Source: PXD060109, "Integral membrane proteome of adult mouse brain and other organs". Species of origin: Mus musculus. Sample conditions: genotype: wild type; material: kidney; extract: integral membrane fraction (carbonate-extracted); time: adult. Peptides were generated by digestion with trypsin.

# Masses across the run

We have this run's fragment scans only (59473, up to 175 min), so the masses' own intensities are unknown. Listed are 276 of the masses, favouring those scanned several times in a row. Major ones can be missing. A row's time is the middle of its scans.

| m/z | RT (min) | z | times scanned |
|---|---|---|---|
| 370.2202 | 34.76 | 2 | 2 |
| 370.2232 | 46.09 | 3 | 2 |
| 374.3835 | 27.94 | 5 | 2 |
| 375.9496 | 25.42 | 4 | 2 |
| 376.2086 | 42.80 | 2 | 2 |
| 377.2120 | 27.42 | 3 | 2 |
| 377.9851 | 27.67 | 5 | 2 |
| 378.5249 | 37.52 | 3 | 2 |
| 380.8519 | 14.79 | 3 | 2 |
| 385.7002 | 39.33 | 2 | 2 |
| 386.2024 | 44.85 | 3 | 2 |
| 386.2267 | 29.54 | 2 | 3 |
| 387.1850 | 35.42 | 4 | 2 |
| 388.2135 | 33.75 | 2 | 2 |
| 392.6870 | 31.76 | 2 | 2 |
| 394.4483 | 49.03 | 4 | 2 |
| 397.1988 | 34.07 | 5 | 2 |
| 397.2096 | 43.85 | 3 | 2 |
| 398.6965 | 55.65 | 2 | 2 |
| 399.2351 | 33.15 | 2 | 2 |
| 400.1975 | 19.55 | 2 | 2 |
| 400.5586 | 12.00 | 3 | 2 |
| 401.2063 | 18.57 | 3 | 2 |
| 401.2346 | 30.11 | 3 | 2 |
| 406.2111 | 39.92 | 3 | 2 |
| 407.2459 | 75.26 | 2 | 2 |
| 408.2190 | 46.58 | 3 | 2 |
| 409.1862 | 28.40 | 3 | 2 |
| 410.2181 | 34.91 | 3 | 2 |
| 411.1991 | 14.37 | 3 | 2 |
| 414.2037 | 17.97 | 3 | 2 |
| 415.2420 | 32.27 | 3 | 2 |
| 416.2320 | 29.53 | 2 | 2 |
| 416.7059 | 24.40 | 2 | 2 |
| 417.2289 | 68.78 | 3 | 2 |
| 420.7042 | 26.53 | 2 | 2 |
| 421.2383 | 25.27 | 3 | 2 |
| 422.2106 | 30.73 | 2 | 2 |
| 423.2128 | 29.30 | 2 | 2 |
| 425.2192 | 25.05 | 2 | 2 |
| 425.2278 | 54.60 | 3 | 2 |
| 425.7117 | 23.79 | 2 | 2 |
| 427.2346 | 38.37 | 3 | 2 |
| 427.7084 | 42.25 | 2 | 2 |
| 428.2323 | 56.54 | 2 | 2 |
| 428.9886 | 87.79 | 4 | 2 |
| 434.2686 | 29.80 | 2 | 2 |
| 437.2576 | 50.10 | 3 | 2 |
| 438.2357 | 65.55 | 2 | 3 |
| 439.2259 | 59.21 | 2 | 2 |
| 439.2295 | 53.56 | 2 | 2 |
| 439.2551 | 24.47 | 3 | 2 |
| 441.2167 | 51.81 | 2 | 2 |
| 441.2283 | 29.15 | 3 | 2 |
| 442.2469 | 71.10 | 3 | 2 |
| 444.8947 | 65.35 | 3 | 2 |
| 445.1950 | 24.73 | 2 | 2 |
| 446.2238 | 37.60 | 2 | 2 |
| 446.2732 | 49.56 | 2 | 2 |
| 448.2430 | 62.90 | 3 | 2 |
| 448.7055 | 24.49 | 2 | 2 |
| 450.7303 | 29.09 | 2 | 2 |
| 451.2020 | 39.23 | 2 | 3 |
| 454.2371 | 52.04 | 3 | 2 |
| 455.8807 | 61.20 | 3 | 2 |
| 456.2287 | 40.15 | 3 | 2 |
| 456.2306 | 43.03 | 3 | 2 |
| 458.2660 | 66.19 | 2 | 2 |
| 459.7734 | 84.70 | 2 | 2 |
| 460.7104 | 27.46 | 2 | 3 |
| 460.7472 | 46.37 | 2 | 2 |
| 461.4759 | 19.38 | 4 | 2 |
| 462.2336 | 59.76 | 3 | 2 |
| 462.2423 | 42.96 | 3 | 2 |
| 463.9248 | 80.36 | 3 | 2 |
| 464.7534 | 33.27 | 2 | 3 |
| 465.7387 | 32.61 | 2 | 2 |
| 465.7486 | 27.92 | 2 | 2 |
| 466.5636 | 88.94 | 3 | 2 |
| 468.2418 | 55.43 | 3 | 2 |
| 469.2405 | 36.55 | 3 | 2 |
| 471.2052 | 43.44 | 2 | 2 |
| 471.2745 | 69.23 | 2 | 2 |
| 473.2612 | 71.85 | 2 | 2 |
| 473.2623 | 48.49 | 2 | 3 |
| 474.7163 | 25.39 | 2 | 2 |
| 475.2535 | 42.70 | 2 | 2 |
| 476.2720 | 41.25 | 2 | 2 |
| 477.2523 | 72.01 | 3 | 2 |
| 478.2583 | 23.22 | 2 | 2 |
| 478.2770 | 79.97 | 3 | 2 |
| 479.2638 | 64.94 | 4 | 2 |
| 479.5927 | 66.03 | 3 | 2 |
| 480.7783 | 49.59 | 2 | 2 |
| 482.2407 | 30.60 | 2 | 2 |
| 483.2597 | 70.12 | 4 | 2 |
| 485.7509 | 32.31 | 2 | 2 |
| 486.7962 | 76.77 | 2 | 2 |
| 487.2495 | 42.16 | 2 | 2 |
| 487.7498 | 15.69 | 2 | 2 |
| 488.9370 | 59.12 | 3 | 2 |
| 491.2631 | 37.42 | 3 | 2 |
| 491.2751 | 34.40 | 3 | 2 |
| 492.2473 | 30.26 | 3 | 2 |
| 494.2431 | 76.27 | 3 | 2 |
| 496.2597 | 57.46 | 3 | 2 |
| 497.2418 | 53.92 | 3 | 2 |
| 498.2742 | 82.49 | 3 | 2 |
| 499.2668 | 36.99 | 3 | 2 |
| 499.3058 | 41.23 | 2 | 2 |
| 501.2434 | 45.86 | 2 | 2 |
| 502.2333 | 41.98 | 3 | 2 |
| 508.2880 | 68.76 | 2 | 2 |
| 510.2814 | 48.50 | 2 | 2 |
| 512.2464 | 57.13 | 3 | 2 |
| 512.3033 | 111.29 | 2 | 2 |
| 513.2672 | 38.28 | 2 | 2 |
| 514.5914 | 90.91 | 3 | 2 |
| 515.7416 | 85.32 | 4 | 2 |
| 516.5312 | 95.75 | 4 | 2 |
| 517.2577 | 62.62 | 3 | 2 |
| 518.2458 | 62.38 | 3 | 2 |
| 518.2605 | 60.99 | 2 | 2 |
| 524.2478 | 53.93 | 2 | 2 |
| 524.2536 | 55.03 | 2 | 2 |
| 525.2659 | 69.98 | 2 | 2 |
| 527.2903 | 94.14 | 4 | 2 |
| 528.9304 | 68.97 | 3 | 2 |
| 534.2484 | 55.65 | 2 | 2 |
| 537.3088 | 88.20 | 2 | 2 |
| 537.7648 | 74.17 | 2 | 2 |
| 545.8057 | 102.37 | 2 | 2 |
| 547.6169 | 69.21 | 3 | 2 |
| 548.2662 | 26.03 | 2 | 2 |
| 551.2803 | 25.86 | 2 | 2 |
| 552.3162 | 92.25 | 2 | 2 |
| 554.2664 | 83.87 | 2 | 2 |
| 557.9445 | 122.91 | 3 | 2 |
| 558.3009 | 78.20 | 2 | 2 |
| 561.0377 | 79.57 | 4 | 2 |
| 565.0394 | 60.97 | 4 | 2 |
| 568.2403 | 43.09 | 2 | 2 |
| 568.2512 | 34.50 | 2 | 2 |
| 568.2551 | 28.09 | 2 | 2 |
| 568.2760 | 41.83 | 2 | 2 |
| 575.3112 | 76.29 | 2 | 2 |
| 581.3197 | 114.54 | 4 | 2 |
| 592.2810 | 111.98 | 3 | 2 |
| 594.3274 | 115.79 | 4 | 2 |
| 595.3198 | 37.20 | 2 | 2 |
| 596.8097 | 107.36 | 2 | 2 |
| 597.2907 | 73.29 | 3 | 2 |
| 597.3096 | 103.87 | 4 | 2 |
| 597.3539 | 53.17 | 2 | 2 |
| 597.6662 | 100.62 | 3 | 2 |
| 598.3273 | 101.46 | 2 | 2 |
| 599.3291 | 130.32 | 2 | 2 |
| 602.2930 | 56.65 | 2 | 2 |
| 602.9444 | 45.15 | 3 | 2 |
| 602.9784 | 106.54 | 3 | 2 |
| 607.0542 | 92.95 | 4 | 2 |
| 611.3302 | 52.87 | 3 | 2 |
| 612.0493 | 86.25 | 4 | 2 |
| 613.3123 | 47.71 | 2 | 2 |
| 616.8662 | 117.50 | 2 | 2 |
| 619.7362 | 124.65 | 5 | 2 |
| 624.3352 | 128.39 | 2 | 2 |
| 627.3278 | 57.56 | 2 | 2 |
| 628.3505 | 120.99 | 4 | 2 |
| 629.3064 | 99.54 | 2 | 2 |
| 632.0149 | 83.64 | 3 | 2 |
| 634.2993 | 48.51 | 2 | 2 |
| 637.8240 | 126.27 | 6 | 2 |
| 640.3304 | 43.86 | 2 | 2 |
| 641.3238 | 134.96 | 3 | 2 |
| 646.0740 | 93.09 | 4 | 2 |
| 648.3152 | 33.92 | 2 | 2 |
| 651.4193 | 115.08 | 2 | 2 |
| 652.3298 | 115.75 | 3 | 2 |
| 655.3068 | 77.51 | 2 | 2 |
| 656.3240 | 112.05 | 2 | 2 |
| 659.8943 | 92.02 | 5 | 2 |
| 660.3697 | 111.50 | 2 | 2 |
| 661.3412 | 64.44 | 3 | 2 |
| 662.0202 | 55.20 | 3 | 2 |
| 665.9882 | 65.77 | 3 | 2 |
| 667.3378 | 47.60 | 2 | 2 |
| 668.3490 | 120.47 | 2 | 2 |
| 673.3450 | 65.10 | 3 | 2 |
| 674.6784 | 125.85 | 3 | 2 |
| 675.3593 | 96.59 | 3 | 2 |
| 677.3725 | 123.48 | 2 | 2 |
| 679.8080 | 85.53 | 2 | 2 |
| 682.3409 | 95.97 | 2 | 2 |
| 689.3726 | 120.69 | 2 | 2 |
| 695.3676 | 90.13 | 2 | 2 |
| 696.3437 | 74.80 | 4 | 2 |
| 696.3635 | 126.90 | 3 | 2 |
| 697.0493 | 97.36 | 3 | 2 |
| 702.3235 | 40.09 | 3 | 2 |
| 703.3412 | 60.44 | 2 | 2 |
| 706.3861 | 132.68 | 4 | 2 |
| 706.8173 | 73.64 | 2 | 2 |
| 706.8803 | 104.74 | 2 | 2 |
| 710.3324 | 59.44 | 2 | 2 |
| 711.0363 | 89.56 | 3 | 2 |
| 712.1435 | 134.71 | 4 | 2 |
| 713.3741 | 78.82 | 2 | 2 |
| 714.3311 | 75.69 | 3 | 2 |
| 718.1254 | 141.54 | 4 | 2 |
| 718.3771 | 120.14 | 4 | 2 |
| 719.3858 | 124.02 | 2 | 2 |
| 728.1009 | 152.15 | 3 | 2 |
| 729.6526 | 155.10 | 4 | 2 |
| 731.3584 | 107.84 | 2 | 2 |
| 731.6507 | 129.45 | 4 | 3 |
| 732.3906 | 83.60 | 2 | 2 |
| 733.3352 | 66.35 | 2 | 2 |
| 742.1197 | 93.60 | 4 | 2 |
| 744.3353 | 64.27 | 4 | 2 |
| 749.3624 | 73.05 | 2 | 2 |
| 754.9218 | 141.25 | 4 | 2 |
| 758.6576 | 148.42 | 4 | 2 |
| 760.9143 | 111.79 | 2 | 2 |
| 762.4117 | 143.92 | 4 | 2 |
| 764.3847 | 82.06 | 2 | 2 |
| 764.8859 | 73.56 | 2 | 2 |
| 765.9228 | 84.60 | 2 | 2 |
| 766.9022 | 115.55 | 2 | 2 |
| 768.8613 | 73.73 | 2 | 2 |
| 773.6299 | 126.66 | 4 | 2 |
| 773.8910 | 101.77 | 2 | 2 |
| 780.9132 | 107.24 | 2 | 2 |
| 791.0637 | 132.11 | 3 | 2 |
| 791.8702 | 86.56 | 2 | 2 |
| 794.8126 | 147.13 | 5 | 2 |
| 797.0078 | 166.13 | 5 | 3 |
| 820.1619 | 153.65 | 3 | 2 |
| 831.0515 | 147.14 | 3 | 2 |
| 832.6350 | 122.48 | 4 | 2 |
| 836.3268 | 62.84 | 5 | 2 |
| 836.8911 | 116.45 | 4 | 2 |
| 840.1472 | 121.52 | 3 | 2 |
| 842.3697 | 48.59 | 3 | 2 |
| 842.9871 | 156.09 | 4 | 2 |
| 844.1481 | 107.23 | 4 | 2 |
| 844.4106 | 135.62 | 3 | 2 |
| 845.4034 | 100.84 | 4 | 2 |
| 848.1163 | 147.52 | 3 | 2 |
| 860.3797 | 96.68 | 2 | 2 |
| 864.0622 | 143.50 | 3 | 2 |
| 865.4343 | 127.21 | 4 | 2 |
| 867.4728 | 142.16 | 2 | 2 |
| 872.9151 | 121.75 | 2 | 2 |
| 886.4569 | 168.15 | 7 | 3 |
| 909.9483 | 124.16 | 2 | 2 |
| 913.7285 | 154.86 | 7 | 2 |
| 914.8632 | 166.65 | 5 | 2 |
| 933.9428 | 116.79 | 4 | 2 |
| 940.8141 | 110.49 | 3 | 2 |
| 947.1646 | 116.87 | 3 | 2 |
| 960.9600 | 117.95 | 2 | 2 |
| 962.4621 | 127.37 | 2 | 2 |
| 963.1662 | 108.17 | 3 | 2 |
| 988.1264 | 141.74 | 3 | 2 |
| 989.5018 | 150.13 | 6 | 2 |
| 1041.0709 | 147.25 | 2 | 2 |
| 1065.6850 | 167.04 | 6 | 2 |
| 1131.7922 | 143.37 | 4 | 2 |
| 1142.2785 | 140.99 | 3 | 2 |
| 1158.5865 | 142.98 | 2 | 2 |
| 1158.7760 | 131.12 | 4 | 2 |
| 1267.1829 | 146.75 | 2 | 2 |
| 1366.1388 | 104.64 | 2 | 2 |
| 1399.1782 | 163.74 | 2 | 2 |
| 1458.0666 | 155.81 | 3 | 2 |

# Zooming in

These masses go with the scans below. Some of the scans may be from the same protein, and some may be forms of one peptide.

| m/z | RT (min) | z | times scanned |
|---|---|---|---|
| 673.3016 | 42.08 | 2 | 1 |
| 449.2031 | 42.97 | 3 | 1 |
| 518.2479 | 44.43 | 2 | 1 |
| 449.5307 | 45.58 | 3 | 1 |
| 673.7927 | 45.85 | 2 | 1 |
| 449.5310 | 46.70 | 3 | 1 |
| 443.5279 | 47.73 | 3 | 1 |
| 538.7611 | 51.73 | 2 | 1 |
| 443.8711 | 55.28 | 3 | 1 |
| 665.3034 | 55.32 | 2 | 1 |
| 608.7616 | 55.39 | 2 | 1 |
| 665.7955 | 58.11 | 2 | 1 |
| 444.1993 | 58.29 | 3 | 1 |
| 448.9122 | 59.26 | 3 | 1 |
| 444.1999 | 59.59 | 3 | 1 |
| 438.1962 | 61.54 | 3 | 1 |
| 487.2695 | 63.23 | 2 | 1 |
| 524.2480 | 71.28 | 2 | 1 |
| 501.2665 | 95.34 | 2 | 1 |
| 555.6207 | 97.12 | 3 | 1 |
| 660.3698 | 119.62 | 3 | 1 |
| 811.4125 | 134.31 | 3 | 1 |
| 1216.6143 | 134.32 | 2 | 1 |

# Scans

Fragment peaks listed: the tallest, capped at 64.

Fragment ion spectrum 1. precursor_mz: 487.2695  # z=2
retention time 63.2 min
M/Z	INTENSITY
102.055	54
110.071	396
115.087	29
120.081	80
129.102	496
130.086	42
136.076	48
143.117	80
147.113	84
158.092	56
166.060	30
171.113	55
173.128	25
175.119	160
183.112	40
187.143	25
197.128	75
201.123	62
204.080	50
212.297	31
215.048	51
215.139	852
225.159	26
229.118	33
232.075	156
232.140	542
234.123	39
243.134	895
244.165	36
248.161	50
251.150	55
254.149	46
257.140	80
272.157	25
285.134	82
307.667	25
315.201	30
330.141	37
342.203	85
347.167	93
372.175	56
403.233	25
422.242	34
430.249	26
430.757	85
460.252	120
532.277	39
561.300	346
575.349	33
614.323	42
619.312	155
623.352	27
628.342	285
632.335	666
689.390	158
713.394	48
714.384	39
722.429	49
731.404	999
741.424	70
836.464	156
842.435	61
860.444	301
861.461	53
Ranking:
#1 IEVATLDGR - confident
Source protein: Low-density lipoprotein receptor-related protein 2 (Lrp2, A2ARV4)
Peaks accounted for: 102.055 immonium E, 143.117 int. VA-CO, 158.092 y1-NH3+, 171.113 int. VA, 175.119 y1+, 201.123 int. EV-CO, 215.139 a2+, 229.118 int. EV, 232.140 y2+, 243.134 b2+, 307.667 y6-H2O++, 330.141 y3-NH3+, 342.203 b3+, 347.167 y3+, 460.252 y4+, 561.300 y5+, 614.323 y6-H2O+, 632.335 y6+, 713.394 y7-H2O+, 714.384 y7-NH3+, 731.404 y7+, 842.435 y8-H2O+, 860.444 y8+

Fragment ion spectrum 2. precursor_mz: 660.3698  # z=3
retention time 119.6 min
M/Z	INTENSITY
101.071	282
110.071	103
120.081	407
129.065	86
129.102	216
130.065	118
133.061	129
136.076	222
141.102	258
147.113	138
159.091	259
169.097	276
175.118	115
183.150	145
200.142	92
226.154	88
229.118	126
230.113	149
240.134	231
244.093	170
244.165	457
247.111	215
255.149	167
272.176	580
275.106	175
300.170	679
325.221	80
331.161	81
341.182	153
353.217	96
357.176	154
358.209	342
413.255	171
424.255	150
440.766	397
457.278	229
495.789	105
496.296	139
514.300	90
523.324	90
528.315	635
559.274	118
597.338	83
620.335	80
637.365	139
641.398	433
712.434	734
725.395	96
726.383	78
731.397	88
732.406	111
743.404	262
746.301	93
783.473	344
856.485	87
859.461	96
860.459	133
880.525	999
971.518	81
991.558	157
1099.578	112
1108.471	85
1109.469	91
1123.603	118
Ranking:
#1 WLITTQLDQPAAIAVNPK - confident
Source protein: Low-density lipoprotein receptor-related protein 2 (Lrp2, A2ARV4)
Peaks accounted for: 101.071 immonium Q, 129.102 y1-H2O+, 141.102 int. PA-CO, 147.113 y1+, 159.091 immonium W, 169.097 int. PA, 226.154 y2-H2O+, 229.118 int. LD, 230.113 int. TQ, 240.134 int. PAA, 244.093 int. DQ, 244.165 y2+, 272.176 a2+, 300.170 b2+, 331.161 int. TTQ, 341.182 y3-NH3+, 353.217 int. PAAI, 357.176 int. QLD, 358.209 y3+, 413.255 b3+, 424.255 int. PAAIA, 440.766 y9++, 457.278 y4+, 496.296 b4-H2O+, 514.300 b4+, 523.324 int. PAAIAV, 528.315 y5+, 597.338 b5-H2O+, 641.398 y6+, 712.434 y7+, 725.395 b6-H2O+, 726.383 b6-NH3+, 743.404 b6+, 783.473 y8+, 856.485 b7+, 880.525 y9+, 971.518 b8+, 991.558 y10-NH3+, 1099.578 b9+, 1123.603 y11+

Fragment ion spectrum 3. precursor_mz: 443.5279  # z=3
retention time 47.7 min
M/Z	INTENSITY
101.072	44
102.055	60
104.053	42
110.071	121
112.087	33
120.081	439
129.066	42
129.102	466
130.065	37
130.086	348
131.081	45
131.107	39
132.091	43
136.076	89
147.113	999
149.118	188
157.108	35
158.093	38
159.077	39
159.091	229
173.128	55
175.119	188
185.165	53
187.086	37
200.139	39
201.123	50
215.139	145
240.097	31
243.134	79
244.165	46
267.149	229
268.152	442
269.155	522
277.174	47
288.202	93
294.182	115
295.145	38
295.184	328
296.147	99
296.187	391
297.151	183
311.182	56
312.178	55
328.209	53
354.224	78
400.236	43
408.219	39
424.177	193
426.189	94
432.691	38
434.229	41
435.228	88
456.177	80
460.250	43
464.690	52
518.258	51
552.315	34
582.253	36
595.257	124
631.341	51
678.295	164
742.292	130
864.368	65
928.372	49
Ranking:
#1 IESAWM(+15.99)N(-17.03)GEHR - leaning
Source protein: Low-density lipoprotein receptor-related protein 2 (Lrp2, A2ARV4), if the peptide is right
Peaks accounted for: 102.055 immonium E, 104.053 immonium M, 110.071 immonium H, 112.087 immonium R-NH3, 157.108 y1-H2O+, 158.093 y1-NH3+, 159.091 immonium W, 175.119 y1+, 215.139 a2+, 243.134 b2+, 312.178 y2+, 432.691 y7-CH4SO++, 456.177 y7-NH3++, 464.690 y7++, 595.257 y5+, 678.295 y6-CH4SO+, 742.292 y6+, 864.368 y7-CH4SO+, 928.372 y7+

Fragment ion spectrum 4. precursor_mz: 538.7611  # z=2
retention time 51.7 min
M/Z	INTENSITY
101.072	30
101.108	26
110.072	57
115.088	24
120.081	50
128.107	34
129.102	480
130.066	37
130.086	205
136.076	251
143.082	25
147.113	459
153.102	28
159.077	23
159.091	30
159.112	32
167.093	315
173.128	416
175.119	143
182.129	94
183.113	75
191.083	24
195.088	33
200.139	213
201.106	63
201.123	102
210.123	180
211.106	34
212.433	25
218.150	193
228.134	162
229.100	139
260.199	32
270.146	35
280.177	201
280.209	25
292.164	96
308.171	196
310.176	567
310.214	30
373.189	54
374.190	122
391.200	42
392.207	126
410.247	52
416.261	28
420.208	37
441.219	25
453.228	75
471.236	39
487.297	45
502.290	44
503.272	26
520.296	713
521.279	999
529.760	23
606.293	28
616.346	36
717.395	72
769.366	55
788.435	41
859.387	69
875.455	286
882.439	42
Ranking:
#1 H(+57.02)IYWSDAK - tentative
#2 (+57.02)-HIYWSDAK - tentative
Source protein: Low-density lipoprotein receptor-related protein 2 (Lrp2, A2ARV4)
Fragments explained for the leading candidate: 101.108 immonium K, 110.072 immonium H, 129.102 y1-H2O+, 130.086 y1-NH3+, 136.076 immonium Y, 147.113 y1+, 159.091 immonium W, 167.093 a1+, 200.139 y2-H2O+, 201.123 y2-NH3+, 218.150 y2+, 280.177 a2+, 308.171 b2+, 420.208 y4+, 453.228 b3-H2O+, 471.236 b3+, 529.760 parent-H2O++, 606.293 y5+, 769.366 y6+, 859.387 b6+, 882.439 y7+

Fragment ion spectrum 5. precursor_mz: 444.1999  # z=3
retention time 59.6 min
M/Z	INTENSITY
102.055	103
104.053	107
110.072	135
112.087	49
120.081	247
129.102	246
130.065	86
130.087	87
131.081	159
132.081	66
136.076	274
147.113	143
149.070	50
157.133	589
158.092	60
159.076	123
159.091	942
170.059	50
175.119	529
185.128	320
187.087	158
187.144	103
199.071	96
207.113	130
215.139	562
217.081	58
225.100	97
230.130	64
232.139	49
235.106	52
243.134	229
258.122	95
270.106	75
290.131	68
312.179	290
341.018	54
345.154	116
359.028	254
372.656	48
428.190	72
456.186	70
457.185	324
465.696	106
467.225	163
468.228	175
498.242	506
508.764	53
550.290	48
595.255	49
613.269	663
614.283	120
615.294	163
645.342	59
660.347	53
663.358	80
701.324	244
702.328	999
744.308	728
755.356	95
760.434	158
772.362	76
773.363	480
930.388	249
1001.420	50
Ranking:
#1 IESAWMN(+0.98)GEHR - confident
Source protein: Low-density lipoprotein receptor-related protein 2 (Lrp2, A2ARV4)
Peaks accounted for: 102.055 immonium E, 104.053 immonium M, 110.072 immonium H, 112.087 immonium R-NH3, 131.081 int. SA-CO, 158.092 y1-NH3+, 159.076 int. SA, 159.091 immonium W, 175.119 y1+, 199.071 int. ES-H2O, 215.139 a2+, 217.081 int. ES, 230.130 int. AW-CO, 243.134 b2+, 258.122 int. AW, 312.179 y2+, 345.154 int. SAW, 372.656 y6++, 457.185 y7-NH3++, 465.696 y7++, 498.242 y4+, 595.255 y5-H2O+, 613.269 y5+, 744.308 y6+, 930.388 y7+, 1001.420 y8+

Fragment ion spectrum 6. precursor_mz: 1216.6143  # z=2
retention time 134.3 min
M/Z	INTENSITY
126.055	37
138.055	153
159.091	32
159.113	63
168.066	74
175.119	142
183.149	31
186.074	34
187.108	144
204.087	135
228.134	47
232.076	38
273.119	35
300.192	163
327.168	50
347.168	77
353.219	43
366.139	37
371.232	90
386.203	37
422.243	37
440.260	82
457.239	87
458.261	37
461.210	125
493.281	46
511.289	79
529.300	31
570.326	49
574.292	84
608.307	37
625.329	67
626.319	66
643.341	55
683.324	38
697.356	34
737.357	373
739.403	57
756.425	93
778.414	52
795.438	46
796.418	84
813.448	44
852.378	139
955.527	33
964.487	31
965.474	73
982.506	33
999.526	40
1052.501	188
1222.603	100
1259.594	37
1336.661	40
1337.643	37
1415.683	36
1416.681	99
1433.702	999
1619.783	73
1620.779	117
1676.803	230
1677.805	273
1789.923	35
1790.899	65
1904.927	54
Ranking:
#1 SVLASANLGWPNGLSIDYLNGDR - confident
Source protein: Low-density lipoprotein receptor-related protein 2 (Lrp2, A2ARV4)
Peaks accounted for: 159.091 immonium W, 159.113 a2+, 175.119 y1+, 187.108 b2+, 228.134 int. NL, 273.119 y2-NH3+, 300.192 b3+, 347.168 y3+, 353.219 b4-H2O+, 371.232 b4+, 386.203 int. SANL, 458.261 b5+, 461.210 y4+, 511.289 b6-H2O+, 529.300 b6+, 574.292 y5+, 625.329 b7-H2O+, 626.319 b7-NH3+, 643.341 b7+, 737.357 y6+, 739.403 b8-NH3+, 756.425 b8+, 795.438 b9-H2O+, 796.418 b9-NH3+, 813.448 b9+, 852.378 y7+, 965.474 y8+, 982.506 b10-NH3+, 999.526 b10+, 1052.501 y9+, 1222.603 y11+, 1336.661 y12+, 1415.683 y13-H2O+, 1416.681 y13-NH3+, 1433.702 y13+, 1619.783 y14+, 1620.779 y14+ isotope, 1676.803 y15+, 1677.805 y15+ isotope

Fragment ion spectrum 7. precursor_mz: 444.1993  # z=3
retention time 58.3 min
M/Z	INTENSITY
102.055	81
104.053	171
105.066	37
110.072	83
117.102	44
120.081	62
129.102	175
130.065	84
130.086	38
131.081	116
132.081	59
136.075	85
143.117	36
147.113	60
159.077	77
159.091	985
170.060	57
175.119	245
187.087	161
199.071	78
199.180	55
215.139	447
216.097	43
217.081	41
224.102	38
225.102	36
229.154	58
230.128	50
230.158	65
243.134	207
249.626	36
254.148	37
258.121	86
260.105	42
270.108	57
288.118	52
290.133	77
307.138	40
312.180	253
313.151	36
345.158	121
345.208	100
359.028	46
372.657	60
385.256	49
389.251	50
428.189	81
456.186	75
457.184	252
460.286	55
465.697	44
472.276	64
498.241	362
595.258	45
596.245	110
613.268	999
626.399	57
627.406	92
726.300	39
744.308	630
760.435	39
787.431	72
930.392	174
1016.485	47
The same precursor as scan 5. Recurring here: scan 5's y1+, y2+, y4+, y5+, y6+, y6++, y7+ and y7++.
Ranking:
#1 IESAWMN(+0.98)GEHR - confident
Source protein: Low-density lipoprotein receptor-related protein 2 (Lrp2, A2ARV4)
Peaks accounted for: 102.055 immonium E, 104.053 immonium M, 110.072 immonium H, 131.081 int. SA-CO, 159.077 int. SA, 159.091 immonium W, 175.119 y1+, 199.071 int. ES-H2O, 215.139 a2+, 217.081 int. ES, 230.128 int. AW-CO, 243.134 b2+, 249.626 y4++, 258.121 int. AW, 270.108 int. ESA-H2O, 288.118 int. ESA, 307.138 y5++, 312.180 y2+, 345.158 int. SAW, 372.657 y6++, 457.184 y7-NH3++, 465.697 y7++, 498.241 y4+, 595.258 y5-H2O+, 596.245 y5-NH3+, 613.268 y5+, 726.300 y6-H2O+, 744.308 y6+, 930.392 y7+

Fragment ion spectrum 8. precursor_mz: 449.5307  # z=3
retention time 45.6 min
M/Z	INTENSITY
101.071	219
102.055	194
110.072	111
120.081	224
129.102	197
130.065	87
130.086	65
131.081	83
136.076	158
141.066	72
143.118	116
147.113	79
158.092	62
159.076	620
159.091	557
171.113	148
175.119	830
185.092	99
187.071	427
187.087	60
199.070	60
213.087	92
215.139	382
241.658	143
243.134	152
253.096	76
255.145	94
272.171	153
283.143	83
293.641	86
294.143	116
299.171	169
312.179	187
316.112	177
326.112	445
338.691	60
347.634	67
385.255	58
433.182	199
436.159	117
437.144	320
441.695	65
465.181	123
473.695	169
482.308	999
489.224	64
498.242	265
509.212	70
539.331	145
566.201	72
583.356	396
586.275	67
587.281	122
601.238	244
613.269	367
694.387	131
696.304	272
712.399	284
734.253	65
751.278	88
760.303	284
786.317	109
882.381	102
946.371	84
Relative to scan 5, the neutral mass is about 15.99 Da heavier. The peaks in common include scan 5's b2+, y1+, y2+, y4+ and y5+. Moved by the same mass, divided by the ion's charge: that scan's y6+ to 760.303, y7++ to 473.695.
Ranking:
#1 IESAWM(+15.99)N(+0.98)GEHR - confident
Source protein: Low-density lipoprotein receptor-related protein 2 (Lrp2, A2ARV4)
Peaks accounted for: 102.055 immonium E, 110.072 immonium H, 158.092 y1-NH3+, 159.091 immonium W, 175.119 y1+, 215.139 a2+, 243.134 b2+, 312.179 y2+, 441.695 y7-CH4SO++, 465.181 y7-NH3++, 473.695 y7++, 498.242 y4+, 509.212 y8++, 587.281 b5+, 613.269 y5+, 696.304 y6-CH4SO+, 760.303 y6+, 882.381 y7-CH4SO+

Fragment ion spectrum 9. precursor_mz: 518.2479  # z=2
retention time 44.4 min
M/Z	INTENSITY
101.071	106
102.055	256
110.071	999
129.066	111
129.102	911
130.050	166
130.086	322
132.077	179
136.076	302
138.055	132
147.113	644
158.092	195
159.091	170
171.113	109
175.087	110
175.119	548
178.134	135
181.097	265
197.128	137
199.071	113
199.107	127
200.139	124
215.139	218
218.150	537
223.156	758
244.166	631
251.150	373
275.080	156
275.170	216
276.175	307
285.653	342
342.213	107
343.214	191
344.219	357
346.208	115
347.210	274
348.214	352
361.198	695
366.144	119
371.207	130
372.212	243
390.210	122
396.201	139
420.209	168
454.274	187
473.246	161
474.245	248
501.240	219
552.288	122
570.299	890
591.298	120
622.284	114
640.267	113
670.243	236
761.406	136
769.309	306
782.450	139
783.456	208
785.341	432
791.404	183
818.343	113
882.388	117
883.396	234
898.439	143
Ranking:
#1 HIYW(+15.99)SDAK - fairly confident
Source protein: Low-density lipoprotein receptor-related protein 2 (Lrp2, A2ARV4)
Peaks accounted for: 110.071 immonium H, 129.102 y1-H2O+, 130.086 y1-NH3+, 136.076 immonium Y, 147.113 y1+, 159.091 immonium W, 200.139 y2-H2O+, 218.150 y2+, 223.156 a2+, 251.150 b2+, 396.201 b3-H2O+, 420.209 y4+, 622.284 y5+, 785.341 y6+, 818.343 b6+, 898.439 y7+

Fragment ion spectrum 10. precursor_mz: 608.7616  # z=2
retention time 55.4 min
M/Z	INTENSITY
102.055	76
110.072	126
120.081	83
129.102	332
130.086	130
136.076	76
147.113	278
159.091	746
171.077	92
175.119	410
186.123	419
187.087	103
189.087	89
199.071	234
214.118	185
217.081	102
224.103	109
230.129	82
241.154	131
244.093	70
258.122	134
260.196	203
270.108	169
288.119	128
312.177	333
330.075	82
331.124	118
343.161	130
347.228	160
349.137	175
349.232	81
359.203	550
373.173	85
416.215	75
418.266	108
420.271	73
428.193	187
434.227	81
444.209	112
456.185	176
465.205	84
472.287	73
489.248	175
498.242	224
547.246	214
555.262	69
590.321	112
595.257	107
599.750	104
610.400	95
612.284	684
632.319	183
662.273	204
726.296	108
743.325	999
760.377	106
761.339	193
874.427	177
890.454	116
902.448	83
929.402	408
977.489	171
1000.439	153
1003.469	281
Relative to scan 7, the neutral mass is about 114.07 Da lighter. Recurring here: that scan's y1+, y2+ and y4+.
Ranking:
#1 ESAWMNGEHR - confident
Source protein: Low-density lipoprotein receptor-related protein 2 (Lrp2, A2ARV4)
Peaks accounted for: 102.055 a1+, 110.072 immonium H, 159.091 immonium W, 175.119 y1+, 189.087 a2+, 199.071 b2-H2O+, 217.081 b2+, 230.129 int. AW-CO, 258.122 int. AW, 270.108 b3-H2O+, 288.119 b3+, 312.177 y2+, 456.185 b4-H2O+, 465.205 y7++, 498.242 y4+, 595.257 y5-NH3+, 599.750 parent-H2O++, 612.284 y5+, 726.296 y6-NH3+, 743.325 y6+, 929.402 y7+, 1000.439 y8+

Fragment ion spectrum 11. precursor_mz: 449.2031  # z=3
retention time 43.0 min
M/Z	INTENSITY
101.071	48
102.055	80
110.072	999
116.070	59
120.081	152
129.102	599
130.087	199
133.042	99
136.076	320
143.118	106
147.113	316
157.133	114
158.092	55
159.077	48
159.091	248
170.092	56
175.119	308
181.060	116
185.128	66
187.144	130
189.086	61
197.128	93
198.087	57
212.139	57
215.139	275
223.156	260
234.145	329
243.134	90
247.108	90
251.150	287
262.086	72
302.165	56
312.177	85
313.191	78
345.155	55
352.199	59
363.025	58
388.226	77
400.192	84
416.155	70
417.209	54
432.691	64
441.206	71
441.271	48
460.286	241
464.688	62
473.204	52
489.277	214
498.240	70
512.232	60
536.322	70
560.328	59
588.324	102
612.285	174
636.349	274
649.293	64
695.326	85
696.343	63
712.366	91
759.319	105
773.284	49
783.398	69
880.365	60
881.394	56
Against scan 8, the neutral mass is about 0.98 Da lighter. Shared peaks include scan 8's b2+, y1+, y2+ and y4+. Moved by the same mass, divided by the ion's charge: that scan's y5+ to 612.285, y6+ to 759.319, y7++ to 473.204.
Ranking:
#1 IESAWM(+15.99)NGEHR - confident
Source protein: Low-density lipoprotein receptor-related protein 2 (Lrp2, A2ARV4)
Peaks accounted for: 102.055 immonium E, 110.072 immonium H, 158.092 y1-NH3+, 159.091 immonium W, 175.119 y1+, 215.139 a2+, 243.134 b2+, 312.177 y2+, 345.155 int. SAW, 441.206 y7-CH4SO++, 464.688 y7-NH3++, 473.204 y7++, 498.240 y4+, 612.285 y5+, 695.326 y6-CH4SO+, 759.319 y6+
Likely co-fragmented peptide: HLTLAC(+57.02)HYDSK, 3+, precursor 448.88. Ions: 147.113 y1+, 234.145 y2+, 251.150 b2+, 352.199 b3+, 512.232 y4+, 536.322 b5+, 649.293 y5+, 880.365 y7+

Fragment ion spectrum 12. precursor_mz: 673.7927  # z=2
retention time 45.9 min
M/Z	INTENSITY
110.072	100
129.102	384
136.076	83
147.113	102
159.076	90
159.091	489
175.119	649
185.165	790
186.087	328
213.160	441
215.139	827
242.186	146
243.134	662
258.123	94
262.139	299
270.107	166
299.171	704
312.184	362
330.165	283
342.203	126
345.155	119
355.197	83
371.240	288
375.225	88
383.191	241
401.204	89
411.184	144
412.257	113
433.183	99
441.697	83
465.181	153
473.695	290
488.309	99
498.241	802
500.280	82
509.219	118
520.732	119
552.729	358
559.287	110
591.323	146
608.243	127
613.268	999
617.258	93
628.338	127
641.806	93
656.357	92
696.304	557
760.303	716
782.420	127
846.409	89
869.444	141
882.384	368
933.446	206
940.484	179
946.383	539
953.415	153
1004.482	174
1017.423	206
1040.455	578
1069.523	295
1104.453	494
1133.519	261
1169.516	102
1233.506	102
The same neutral mass as scan 8, in a different charge state and at about the same time. Shared peaks include scan 8's b2+, y1+, y4+, y5+, y6+ and y7++.
Ranking:
#1 IESAWM(+15.99)N(+0.98)GEHR - confident
Source protein: Low-density lipoprotein receptor-related protein 2 (Lrp2, A2ARV4)
Peaks accounted for: 110.072 immonium H, 159.076 int. SA, 159.091 immonium W, 175.119 y1+, 215.139 a2+, 243.134 b2+, 258.123 int. AW, 330.165 b3+, 345.155 int. SAW, 383.191 b4-H2O+, 401.204 b4+, 441.697 y7-CH4SO++, 465.181 y7-NH3++, 473.695 y7++, 498.241 y4+, 520.732 y9-CH4SO++, 552.729 y9++, 608.243 y10-H2O++, 613.268 y5+, 696.304 y6-CH4SO+, 760.303 y6+, 882.384 y7-CH4SO+, 946.383 y7+, 953.415 y8-CH4SO+, 1017.423 y8+, 1040.455 y9-CH4SO+, 1104.453 y9+

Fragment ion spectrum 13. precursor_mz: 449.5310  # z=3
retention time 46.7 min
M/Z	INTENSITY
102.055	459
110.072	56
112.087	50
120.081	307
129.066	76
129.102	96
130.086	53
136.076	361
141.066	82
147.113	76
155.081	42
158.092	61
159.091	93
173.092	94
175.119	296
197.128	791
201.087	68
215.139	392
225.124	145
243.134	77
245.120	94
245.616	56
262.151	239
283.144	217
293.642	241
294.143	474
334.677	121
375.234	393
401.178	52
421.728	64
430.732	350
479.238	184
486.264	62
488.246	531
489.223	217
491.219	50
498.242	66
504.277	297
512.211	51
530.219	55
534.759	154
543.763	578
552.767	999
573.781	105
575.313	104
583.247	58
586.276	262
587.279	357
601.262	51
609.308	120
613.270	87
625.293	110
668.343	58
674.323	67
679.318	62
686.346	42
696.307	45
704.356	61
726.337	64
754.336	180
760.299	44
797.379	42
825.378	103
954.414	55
Ranking:
#1 IESAWM(+15.99)N(+0.98)GEHR - tentative
Source protein: Low-density lipoprotein receptor-related protein 2 (Lrp2, A2ARV4), if the peptide is right
Peaks accounted for: 102.055 immonium E, 110.072 immonium H, 112.087 immonium R-NH3, 158.092 y1-NH3+, 159.091 immonium W, 175.119 y1+, 215.139 a2+, 225.124 b2-H2O+, 243.134 b2+, 498.242 y4+, 587.279 b5+, 613.270 y5+, 696.307 y6-CH4SO+, 760.299 y6+

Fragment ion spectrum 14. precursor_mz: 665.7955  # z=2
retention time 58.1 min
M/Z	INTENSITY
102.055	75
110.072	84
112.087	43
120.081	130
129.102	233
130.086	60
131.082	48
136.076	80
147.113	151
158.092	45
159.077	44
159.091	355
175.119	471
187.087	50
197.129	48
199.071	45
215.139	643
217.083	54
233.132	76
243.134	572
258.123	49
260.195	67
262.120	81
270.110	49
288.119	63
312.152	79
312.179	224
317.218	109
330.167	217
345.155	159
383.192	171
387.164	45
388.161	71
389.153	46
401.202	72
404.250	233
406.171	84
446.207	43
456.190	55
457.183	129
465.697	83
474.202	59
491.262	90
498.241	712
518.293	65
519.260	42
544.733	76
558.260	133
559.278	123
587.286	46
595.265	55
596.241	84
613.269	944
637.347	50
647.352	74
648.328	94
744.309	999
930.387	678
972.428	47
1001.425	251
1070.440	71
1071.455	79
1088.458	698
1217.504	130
The same neutral mass as scan 7, in a different charge state and at about the same time. Shared peaks include scan 7's b2+, y1+, y2+, y4+, y5+, y6+, y7+ and y7++.
Ranking:
#1 IESAWMN(+0.98)GEHR - confident
Source protein: Low-density lipoprotein receptor-related protein 2 (Lrp2, A2ARV4)
Peaks accounted for: 102.055 immonium E, 110.072 immonium H, 112.087 immonium R-NH3, 131.082 int. SA-CO, 158.092 y1-NH3+, 159.077 int. SA, 159.091 immonium W, 175.119 y1+, 199.071 int. ES-H2O, 215.139 a2+, 217.083 int. ES, 243.134 b2+, 258.123 int. AW, 270.110 int. ESA-H2O, 288.119 int. ESA, 312.152 b3-H2O+, 312.179 y2+, 330.167 b3+, 345.155 int. SAW, 383.192 b4-H2O+, 401.202 b4+, 457.183 y7-NH3++, 465.697 y7++, 474.202 int. ESAW, 498.241 y4+, 544.733 y9++, 587.286 b5+, 596.241 y5-NH3+, 613.269 y5+, 744.309 y6+, 930.387 y7+, 1001.425 y8+, 1070.440 y9-H2O+, 1088.458 y9+, 1217.504 y10+

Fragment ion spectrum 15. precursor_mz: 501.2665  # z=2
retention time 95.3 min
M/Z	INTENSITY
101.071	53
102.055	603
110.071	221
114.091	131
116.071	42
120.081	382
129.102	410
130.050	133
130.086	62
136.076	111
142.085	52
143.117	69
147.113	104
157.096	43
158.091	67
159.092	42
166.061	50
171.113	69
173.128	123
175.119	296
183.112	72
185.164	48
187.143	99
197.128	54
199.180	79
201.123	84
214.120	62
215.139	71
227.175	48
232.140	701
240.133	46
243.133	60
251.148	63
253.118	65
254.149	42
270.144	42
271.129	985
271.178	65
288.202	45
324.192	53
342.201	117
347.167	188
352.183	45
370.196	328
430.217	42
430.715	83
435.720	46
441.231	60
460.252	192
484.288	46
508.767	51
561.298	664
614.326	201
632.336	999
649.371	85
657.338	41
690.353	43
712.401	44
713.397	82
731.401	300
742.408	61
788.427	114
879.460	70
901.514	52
Against scan 1, the neutral mass is about 27.99 Da heavier. Shared peaks include that scan's y1+, y2+, y3+, y4+, y5+, y6+ and y7+. Shifted by that mass: scan 1's b2+ to 271.129, b3+ to 370.196.
Ranking:
#1 (+27.99)-IEVATLDGR - fairly confident
Source protein: Low-density lipoprotein receptor-related protein 2 (Lrp2, A2ARV4)
Peaks accounted for: 102.055 immonium E, 114.091 a1+, 142.085 b1+, 143.117 int. VA-CO, 158.091 y1-NH3+, 171.113 int. VA, 175.119 y1+, 187.143 int. TL-CO, 197.128 int. TL-H2O, 215.139 int. TL, 232.140 y2+, 243.133 a2+, 253.118 b2-H2O+, 271.129 b2+, 342.201 a3+, 347.167 y3+, 352.183 b3-H2O+, 370.196 b3+, 441.231 b4+, 460.252 y4+, 561.298 y5+, 614.326 y6-H2O+, 632.336 y6+, 713.397 y7-H2O+, 731.401 y7+

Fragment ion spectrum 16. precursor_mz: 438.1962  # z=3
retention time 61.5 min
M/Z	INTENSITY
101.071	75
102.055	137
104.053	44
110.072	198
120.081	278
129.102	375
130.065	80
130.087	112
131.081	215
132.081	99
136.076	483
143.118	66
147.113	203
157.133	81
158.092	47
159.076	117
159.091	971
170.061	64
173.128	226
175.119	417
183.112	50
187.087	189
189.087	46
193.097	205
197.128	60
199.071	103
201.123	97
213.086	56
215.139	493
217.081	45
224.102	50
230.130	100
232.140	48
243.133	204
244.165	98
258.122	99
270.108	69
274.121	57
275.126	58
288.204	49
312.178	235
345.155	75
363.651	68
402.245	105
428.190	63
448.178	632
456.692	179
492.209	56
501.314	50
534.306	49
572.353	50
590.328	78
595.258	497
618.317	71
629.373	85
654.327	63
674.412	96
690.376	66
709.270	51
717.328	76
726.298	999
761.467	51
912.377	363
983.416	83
Compared with scan 7, the neutral mass is about 18.01 Da lighter. Recurring here: that scan's b2+, y1+ and y2+. Moved by the same mass, divided by the ion's charge: that scan's y5+ to 595.258, y6+ to 726.298, y6++ to 363.651, y7+ to 912.377, y7++ to 456.692.
Ranking:
#1 IESAWMN(-17.03)GEHR - leaning
Source protein: Low-density lipoprotein receptor-related protein 2 (Lrp2, A2ARV4), if the peptide is right
Peaks accounted for: 102.055 immonium E, 104.053 immonium M, 110.072 immonium H, 131.081 int. SA-CO, 158.092 y1-NH3+, 159.076 int. SA, 159.091 immonium W, 175.119 y1+, 189.087 int. ES-CO, 199.071 int. ES-H2O, 215.139 a2+, 217.081 int. ES, 230.130 int. AW-CO, 243.133 b2+, 258.122 int. AW, 312.178 y2+, 345.155 int. SAW, 363.651 y6++, 448.178 y7-NH3++, 456.692 y7++, 492.209 y8++, 595.258 y5+, 709.270 y6-NH3+, 726.298 y6+, 912.377 y7+, 983.416 y8+

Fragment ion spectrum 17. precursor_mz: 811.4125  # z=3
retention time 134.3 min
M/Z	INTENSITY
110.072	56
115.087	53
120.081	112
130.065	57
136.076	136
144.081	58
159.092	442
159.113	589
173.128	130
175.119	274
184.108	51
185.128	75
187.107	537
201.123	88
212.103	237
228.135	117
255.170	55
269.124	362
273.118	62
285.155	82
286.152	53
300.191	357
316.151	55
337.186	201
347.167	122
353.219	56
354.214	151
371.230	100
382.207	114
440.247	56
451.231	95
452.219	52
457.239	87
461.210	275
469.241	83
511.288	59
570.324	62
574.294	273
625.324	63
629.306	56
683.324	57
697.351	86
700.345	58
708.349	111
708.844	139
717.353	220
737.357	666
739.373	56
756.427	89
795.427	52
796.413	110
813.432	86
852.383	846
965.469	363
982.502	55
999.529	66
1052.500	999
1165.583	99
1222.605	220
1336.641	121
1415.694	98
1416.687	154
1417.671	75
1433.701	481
The same neutral mass as scan 6, at another charge and at about the same time. Shared peaks include that scan's y5+, y6+, y7+, y8+, y9+, y11+, y12+ and y13+.
Ranking:
#1 SVLASANLGWPNGLSIDYLNGDR - confident
Source protein: Low-density lipoprotein receptor-related protein 2 (Lrp2, A2ARV4)
Peaks accounted for: 136.076 immonium Y, 159.092 immonium W, 159.113 a2+, 173.128 int. LS-CO, 175.119 y1+, 184.108 int. PN-CO, 185.128 int. LA, 187.107 b2+, 201.123 int. LS, 212.103 int. PN, 228.135 int. NL, 269.124 int. PNG, 273.118 y2-NH3+, 285.155 int. NLG, 300.191 b3+, 316.151 int. SID, 347.167 y3+, 353.219 b4-H2O+, 371.230 b4+, 382.207 int. PNGL, 440.247 b5-H2O+, 461.210 y4+, 469.241 int. PNGLS, 511.288 b6-H2O+, 574.294 y5+, 625.324 b7-H2O+, 708.349 y13-H2O++, 708.844 y13-NH3++, 717.353 y13++, 737.357 y6+, 756.427 b8+, 796.413 b9-NH3+, 852.383 y7+, 965.469 y8+, 982.502 b10-NH3+, 999.529 b10+, 1052.500 y9+, 1165.583 y10+, 1222.605 y11+, 1336.641 y12+, 1415.694 y13-H2O+, 1416.687 y13-NH3+, 1433.701 y13+

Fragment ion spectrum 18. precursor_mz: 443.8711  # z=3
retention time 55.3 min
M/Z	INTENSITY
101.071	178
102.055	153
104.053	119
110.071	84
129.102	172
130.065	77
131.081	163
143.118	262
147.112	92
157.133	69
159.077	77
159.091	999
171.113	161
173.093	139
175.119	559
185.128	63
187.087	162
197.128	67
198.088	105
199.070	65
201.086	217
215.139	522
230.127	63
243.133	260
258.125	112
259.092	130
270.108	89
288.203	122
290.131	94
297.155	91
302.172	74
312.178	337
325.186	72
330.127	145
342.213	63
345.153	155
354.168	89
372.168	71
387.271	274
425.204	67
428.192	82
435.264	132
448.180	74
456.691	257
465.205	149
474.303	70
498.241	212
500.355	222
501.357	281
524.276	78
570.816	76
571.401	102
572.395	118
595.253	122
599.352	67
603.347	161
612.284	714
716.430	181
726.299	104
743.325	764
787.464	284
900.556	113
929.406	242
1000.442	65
Relative to scan 7, this peptide measures about 0.98 Da lighter. Recurring here: scan 7's b2+, y1+, y2+ and y4+. Moved by the same mass, divided by the ion's charge: that scan's y5+ to 612.284, y6+ to 743.325, y6++ to 372.168, y7+ to 929.406, y7++ to 465.205.
Ranking:
#1 IESAWMNGEHR - confident
Source protein: Low-density lipoprotein receptor-related protein 2 (Lrp2, A2ARV4)
Peaks accounted for: 102.055 immonium E, 104.053 immonium M, 110.071 immonium H, 131.081 int. SA-CO, 159.077 int. SA, 159.091 immonium W, 175.119 y1+, 215.139 a2+, 230.127 int. AW-CO, 243.133 b2+, 258.125 int. AW, 302.172 a3+, 312.178 y2+, 345.153 int. SAW, 372.168 y6++, 456.691 y7-NH3++, 465.205 y7++, 498.241 y4+, 595.253 y5-NH3+, 612.284 y5+, 726.299 y6-NH3+, 743.325 y6+, 929.406 y7+, 1000.442 y8+

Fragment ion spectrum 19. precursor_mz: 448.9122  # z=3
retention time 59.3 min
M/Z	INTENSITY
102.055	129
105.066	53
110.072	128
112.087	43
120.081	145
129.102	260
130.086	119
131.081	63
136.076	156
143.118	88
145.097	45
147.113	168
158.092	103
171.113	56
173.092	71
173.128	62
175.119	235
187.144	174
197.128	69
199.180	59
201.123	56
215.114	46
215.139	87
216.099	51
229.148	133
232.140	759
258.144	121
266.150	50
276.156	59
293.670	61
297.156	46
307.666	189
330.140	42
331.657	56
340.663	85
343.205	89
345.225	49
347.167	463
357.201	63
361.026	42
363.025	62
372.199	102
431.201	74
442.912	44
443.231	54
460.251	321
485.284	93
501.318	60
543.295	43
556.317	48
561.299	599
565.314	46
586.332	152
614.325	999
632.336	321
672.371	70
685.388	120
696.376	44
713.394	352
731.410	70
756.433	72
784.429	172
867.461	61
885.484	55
Compared with scan 1, the neutral mass is about 371.19 Da heavier. The peaks in common include that scan's y1+, y2+, y3+, y4+, y5+, y6+ and y7+. Shifted by that mass: that scan's b2+ to 614.325 (b5+ here), b3+ to 713.394 (b6+ here).
Ranking:
#1 SQRIEVATLDGR - confident
Source protein: Low-density lipoprotein receptor-related protein 2 (Lrp2, A2ARV4)
Peaks accounted for: 102.055 immonium E, 112.087 immonium R-NH3, 143.118 int. VA-CO, 145.097 int. AT-CO, 158.092 y1-NH3+, 171.113 int. VA, 173.092 int. AT, 175.119 y1+, 187.144 int. TL-CO, 197.128 int. TL-H2O, 215.114 y2-NH3+, 215.139 int. TL, 216.099 b2+, 232.140 y2+, 307.666 b5++, 330.140 y3-NH3+, 347.167 y3+, 357.201 b6++, 372.199 b3+, 442.912 parent-H2O+++, 460.251 y4+, 485.284 b4+, 556.317 y10-H2O++, 561.299 y5+, 565.314 y10++, 586.332 a5+, 614.325 b5+, 632.336 y6+, 713.394 b6+, 731.410 y7+, 756.433 a7+, 784.429 b7+, 867.461 b8-H2O+, 885.484 b8+

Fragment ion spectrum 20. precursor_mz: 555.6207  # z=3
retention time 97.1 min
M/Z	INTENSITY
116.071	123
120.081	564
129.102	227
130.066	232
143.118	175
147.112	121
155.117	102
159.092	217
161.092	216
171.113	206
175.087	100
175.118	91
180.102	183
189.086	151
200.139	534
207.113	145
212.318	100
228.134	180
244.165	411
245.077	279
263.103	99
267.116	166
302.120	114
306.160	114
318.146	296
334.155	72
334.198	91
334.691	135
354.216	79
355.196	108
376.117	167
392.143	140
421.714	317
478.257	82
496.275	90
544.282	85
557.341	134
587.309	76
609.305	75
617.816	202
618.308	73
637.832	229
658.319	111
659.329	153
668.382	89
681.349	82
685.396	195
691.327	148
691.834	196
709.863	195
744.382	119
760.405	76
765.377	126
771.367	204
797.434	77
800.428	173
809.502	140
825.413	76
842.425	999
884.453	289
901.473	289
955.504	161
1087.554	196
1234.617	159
Ranking:
#1 LGLM(+15.99)FWTDQGKQPK - confident
Source protein: Low-density lipoprotein receptor-related protein 2 (Lrp2, A2ARV4)
Peaks accounted for: 120.081 immonium F, 129.102 y1-H2O+, 143.118 a2+, 147.112 y1+, 159.092 immonium W, 171.113 b2+, 244.165 y2+, 318.146 int. GLM(+15.99), 334.691 y6-NH3++, 354.216 y3-H2O+, 355.196 y3-NH3+, 544.282 y9++, 557.341 y5+, 609.305 y10-NH3++, 617.816 y10++, 659.329 y11-CH4SO++, 668.382 y6-NH3+, 685.396 y6+, 691.327 y11++, 691.834 y11++ isotope, 800.428 y7+, 884.453 y8-NH3+, 901.473 y8+, 1087.554 y9+, 1234.617 y10+

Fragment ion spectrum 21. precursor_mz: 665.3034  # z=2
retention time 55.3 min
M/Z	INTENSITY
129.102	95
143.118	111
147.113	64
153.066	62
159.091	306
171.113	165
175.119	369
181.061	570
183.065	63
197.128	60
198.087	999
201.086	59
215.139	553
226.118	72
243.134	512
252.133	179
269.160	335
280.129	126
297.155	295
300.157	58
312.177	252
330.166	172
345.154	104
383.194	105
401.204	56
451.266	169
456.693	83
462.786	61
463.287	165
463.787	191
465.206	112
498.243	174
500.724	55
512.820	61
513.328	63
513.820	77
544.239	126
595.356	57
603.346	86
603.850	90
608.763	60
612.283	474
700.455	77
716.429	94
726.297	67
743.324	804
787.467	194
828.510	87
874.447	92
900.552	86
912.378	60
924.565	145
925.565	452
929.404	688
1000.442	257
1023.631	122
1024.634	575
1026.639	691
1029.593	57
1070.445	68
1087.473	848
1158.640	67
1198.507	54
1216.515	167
Same neutral mass as scan 18, at another charge and at about the same time. Shared peaks include that scan's y1+, y2+, y4+, y5+, y6+, y7+, y7++ and y8+.
Ranking:
#1 IESAWMNGEHR - confident
Source protein: Low-density lipoprotein receptor-related protein 2 (Lrp2, A2ARV4)
Peaks accounted for: 159.091 immonium W, 175.119 y1+, 215.139 a2+, 243.134 b2+, 312.177 y2+, 330.166 b3+, 345.154 int. SAW, 383.194 b4-H2O+, 401.204 b4+, 456.693 y7-NH3++, 465.206 y7++, 498.243 y4+, 500.724 y8++, 544.239 y9++, 608.763 y10++, 612.283 y5+, 726.297 y6-NH3+, 743.324 y6+, 912.378 y7-NH3+, 929.404 y7+, 1000.442 y8+, 1070.445 y9-NH3+, 1087.473 y9+, 1198.507 y10-H2O+, 1216.515 y10+
Likely co-fragmented peptide: VAEELALEQAKK, 2+, precursor 664.87. Ions: 147.113 y1+, 171.113 b2+, 300.157 b3+, 603.346 y5+, 716.429 y6+, 787.467 y7+, 900.552 y8+, 1029.593 y9+, 1158.640 y10+

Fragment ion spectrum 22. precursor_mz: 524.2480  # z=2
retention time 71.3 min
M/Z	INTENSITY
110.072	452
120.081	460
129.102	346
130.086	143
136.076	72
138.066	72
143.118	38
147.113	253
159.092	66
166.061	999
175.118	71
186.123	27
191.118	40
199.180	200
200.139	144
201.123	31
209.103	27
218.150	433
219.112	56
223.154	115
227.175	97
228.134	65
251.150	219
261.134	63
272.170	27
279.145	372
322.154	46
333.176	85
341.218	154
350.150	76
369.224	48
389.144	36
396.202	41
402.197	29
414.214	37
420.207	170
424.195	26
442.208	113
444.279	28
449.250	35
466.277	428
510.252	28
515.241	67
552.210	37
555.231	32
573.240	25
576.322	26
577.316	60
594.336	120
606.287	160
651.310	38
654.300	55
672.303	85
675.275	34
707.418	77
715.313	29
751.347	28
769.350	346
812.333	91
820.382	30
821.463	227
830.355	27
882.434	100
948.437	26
Relative to scan 9, the neutral mass is about 12.00 Da heavier. The peaks in common include that scan's y1+, y2+ and y4+.
Ranking:
#1 (+27.99)-HIYWSDAK - fairly confident
Source protein: Low-density lipoprotein receptor-related protein 2 (Lrp2, A2ARV4)
Peaks accounted for: 110.072 immonium H, 129.102 y1-H2O+, 130.086 y1-NH3+, 136.076 immonium Y, 138.066 a1+, 147.113 y1+, 159.092 immonium W, 166.061 b1+, 200.139 y2-H2O+, 201.123 y2-NH3+, 218.150 y2+, 251.150 a2+, 261.134 b2-H2O+, 279.145 b2+, 322.154 int. YW-CO, 333.176 y3+, 350.150 int. YW, 389.144 int. WSD, 402.197 y4-H2O+, 414.214 a3+, 420.207 y4+, 424.195 b3-H2O+, 442.208 b3+, 515.241 parent-H2O++, 552.210 int. YWSD, 606.287 y5+, 715.313 b5+, 751.347 y6-H2O+, 769.350 y6+, 812.333 b6-H2O+, 882.434 y7+

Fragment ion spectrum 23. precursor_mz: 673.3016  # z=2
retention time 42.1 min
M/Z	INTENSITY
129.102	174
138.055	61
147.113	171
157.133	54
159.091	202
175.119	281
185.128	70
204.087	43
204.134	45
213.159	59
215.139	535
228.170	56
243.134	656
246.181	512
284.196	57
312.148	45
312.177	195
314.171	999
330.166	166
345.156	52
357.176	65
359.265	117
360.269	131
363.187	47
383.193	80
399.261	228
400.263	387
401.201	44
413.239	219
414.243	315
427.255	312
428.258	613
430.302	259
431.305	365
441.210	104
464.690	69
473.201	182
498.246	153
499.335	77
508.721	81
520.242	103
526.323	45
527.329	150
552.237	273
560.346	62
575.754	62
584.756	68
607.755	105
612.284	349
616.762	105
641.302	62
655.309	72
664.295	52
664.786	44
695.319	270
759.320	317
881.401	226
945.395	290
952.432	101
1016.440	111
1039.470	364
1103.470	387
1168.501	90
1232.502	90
The same neutral mass as scan 11, at another charge. Shared peaks include scan 11's b2+, y1+, y2+, y4+, y5+, y6+ and y7++.
Ranking:
#1 IESAWM(+15.99)NGEHR - confident
Source protein: Low-density lipoprotein receptor-related protein 2 (Lrp2, A2ARV4)
Peaks accounted for: 159.091 immonium W, 175.119 y1+, 215.139 a2+, 243.134 b2+, 312.177 y2+, 330.166 b3+, 345.156 int. SAW, 383.193 b4-H2O+, 401.201 b4+, 464.690 y7-NH3++, 473.201 y7++, 498.246 y4+, 508.721 y8++, 520.242 y9-CH4SO++, 552.237 y9++, 584.756 y10-CH4SO++, 607.755 y10-H2O++, 612.284 y5+, 616.762 y10++, 641.302 parent-CH4SO++, 664.295 parent-H2O++, 664.786 parent-NH3++, 695.319 y6-CH4SO+, 759.320 y6+, 881.401 y7-CH4SO+, 945.395 y7+, 952.432 y8-CH4SO+, 1016.440 y8+, 1039.470 y9-CH4SO+, 1103.470 y9+, 1232.502 y10+

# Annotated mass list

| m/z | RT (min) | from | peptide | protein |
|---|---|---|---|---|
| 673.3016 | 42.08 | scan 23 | IESAWM(+15.99)NGEHR | Lrp2 |
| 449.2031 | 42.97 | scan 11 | IESAWM(+15.99)NGEHR | Lrp2 |
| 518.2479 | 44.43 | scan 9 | HIYW(+15.99)SDAK | Lrp2 |
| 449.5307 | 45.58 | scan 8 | IESAWM(+15.99)N(+0.98)GEHR | Lrp2 |
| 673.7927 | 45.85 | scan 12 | IESAWM(+15.99)N(+0.98)GEHR | Lrp2 |
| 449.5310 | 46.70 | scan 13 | IESAWM(+15.99)N(+0.98)GEHR (only a guess) | Lrp2, if the peptide is right |
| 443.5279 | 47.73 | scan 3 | IESAWM(+15.99)N(-17.03)GEHR (uncertain) | Lrp2, if the peptide is right |
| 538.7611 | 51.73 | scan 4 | H(+57.02)IYWSDAK (site uncertain) | Lrp2 |
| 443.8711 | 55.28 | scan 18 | IESAWMNGEHR | Lrp2 |
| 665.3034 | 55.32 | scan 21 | IESAWMNGEHR | Lrp2 |
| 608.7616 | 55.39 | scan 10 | ESAWMNGEHR | Lrp2 |
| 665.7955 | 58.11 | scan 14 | IESAWMN(+0.98)GEHR | Lrp2 |
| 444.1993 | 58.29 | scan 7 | IESAWMN(+0.98)GEHR | Lrp2 |
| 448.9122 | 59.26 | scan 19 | SQRIEVATLDGR | Lrp2 |
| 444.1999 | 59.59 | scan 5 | IESAWMN(+0.98)GEHR | Lrp2 |
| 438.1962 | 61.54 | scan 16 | IESAWMN(-17.03)GEHR (uncertain) | Lrp2, if the peptide is right |
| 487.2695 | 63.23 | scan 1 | IEVATLDGR | Lrp2 |
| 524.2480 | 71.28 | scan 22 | (+27.99)-HIYWSDAK | Lrp2 |
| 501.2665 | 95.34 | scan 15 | (+27.99)-IEVATLDGR | Lrp2 |
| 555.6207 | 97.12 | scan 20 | LGLM(+15.99)FWTDQGKQPK | Lrp2 |
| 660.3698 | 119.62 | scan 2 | WLITTQLDQPAAIAVNPK | Lrp2 |
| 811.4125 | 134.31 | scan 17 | SVLASANLGWPNGLSIDYLNGDR | Lrp2 |
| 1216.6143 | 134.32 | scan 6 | SVLASANLGWPNGLSIDYLNGDR | Lrp2 |

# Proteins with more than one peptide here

- Scans 1, 2, 4, 5, 6, 7, 8, 9, 10, 11, 12, 14, 15, 17, 18, 19, 20, 21, 22 and 23: 8 peptides of Low-density lipoprotein receptor-related protein 2 (Lrp2, A2ARV4). These scans cover residues 4157-4176 and 4180-4245 of its 4660 residues. Scans 3, 13 and 16 may belong here too.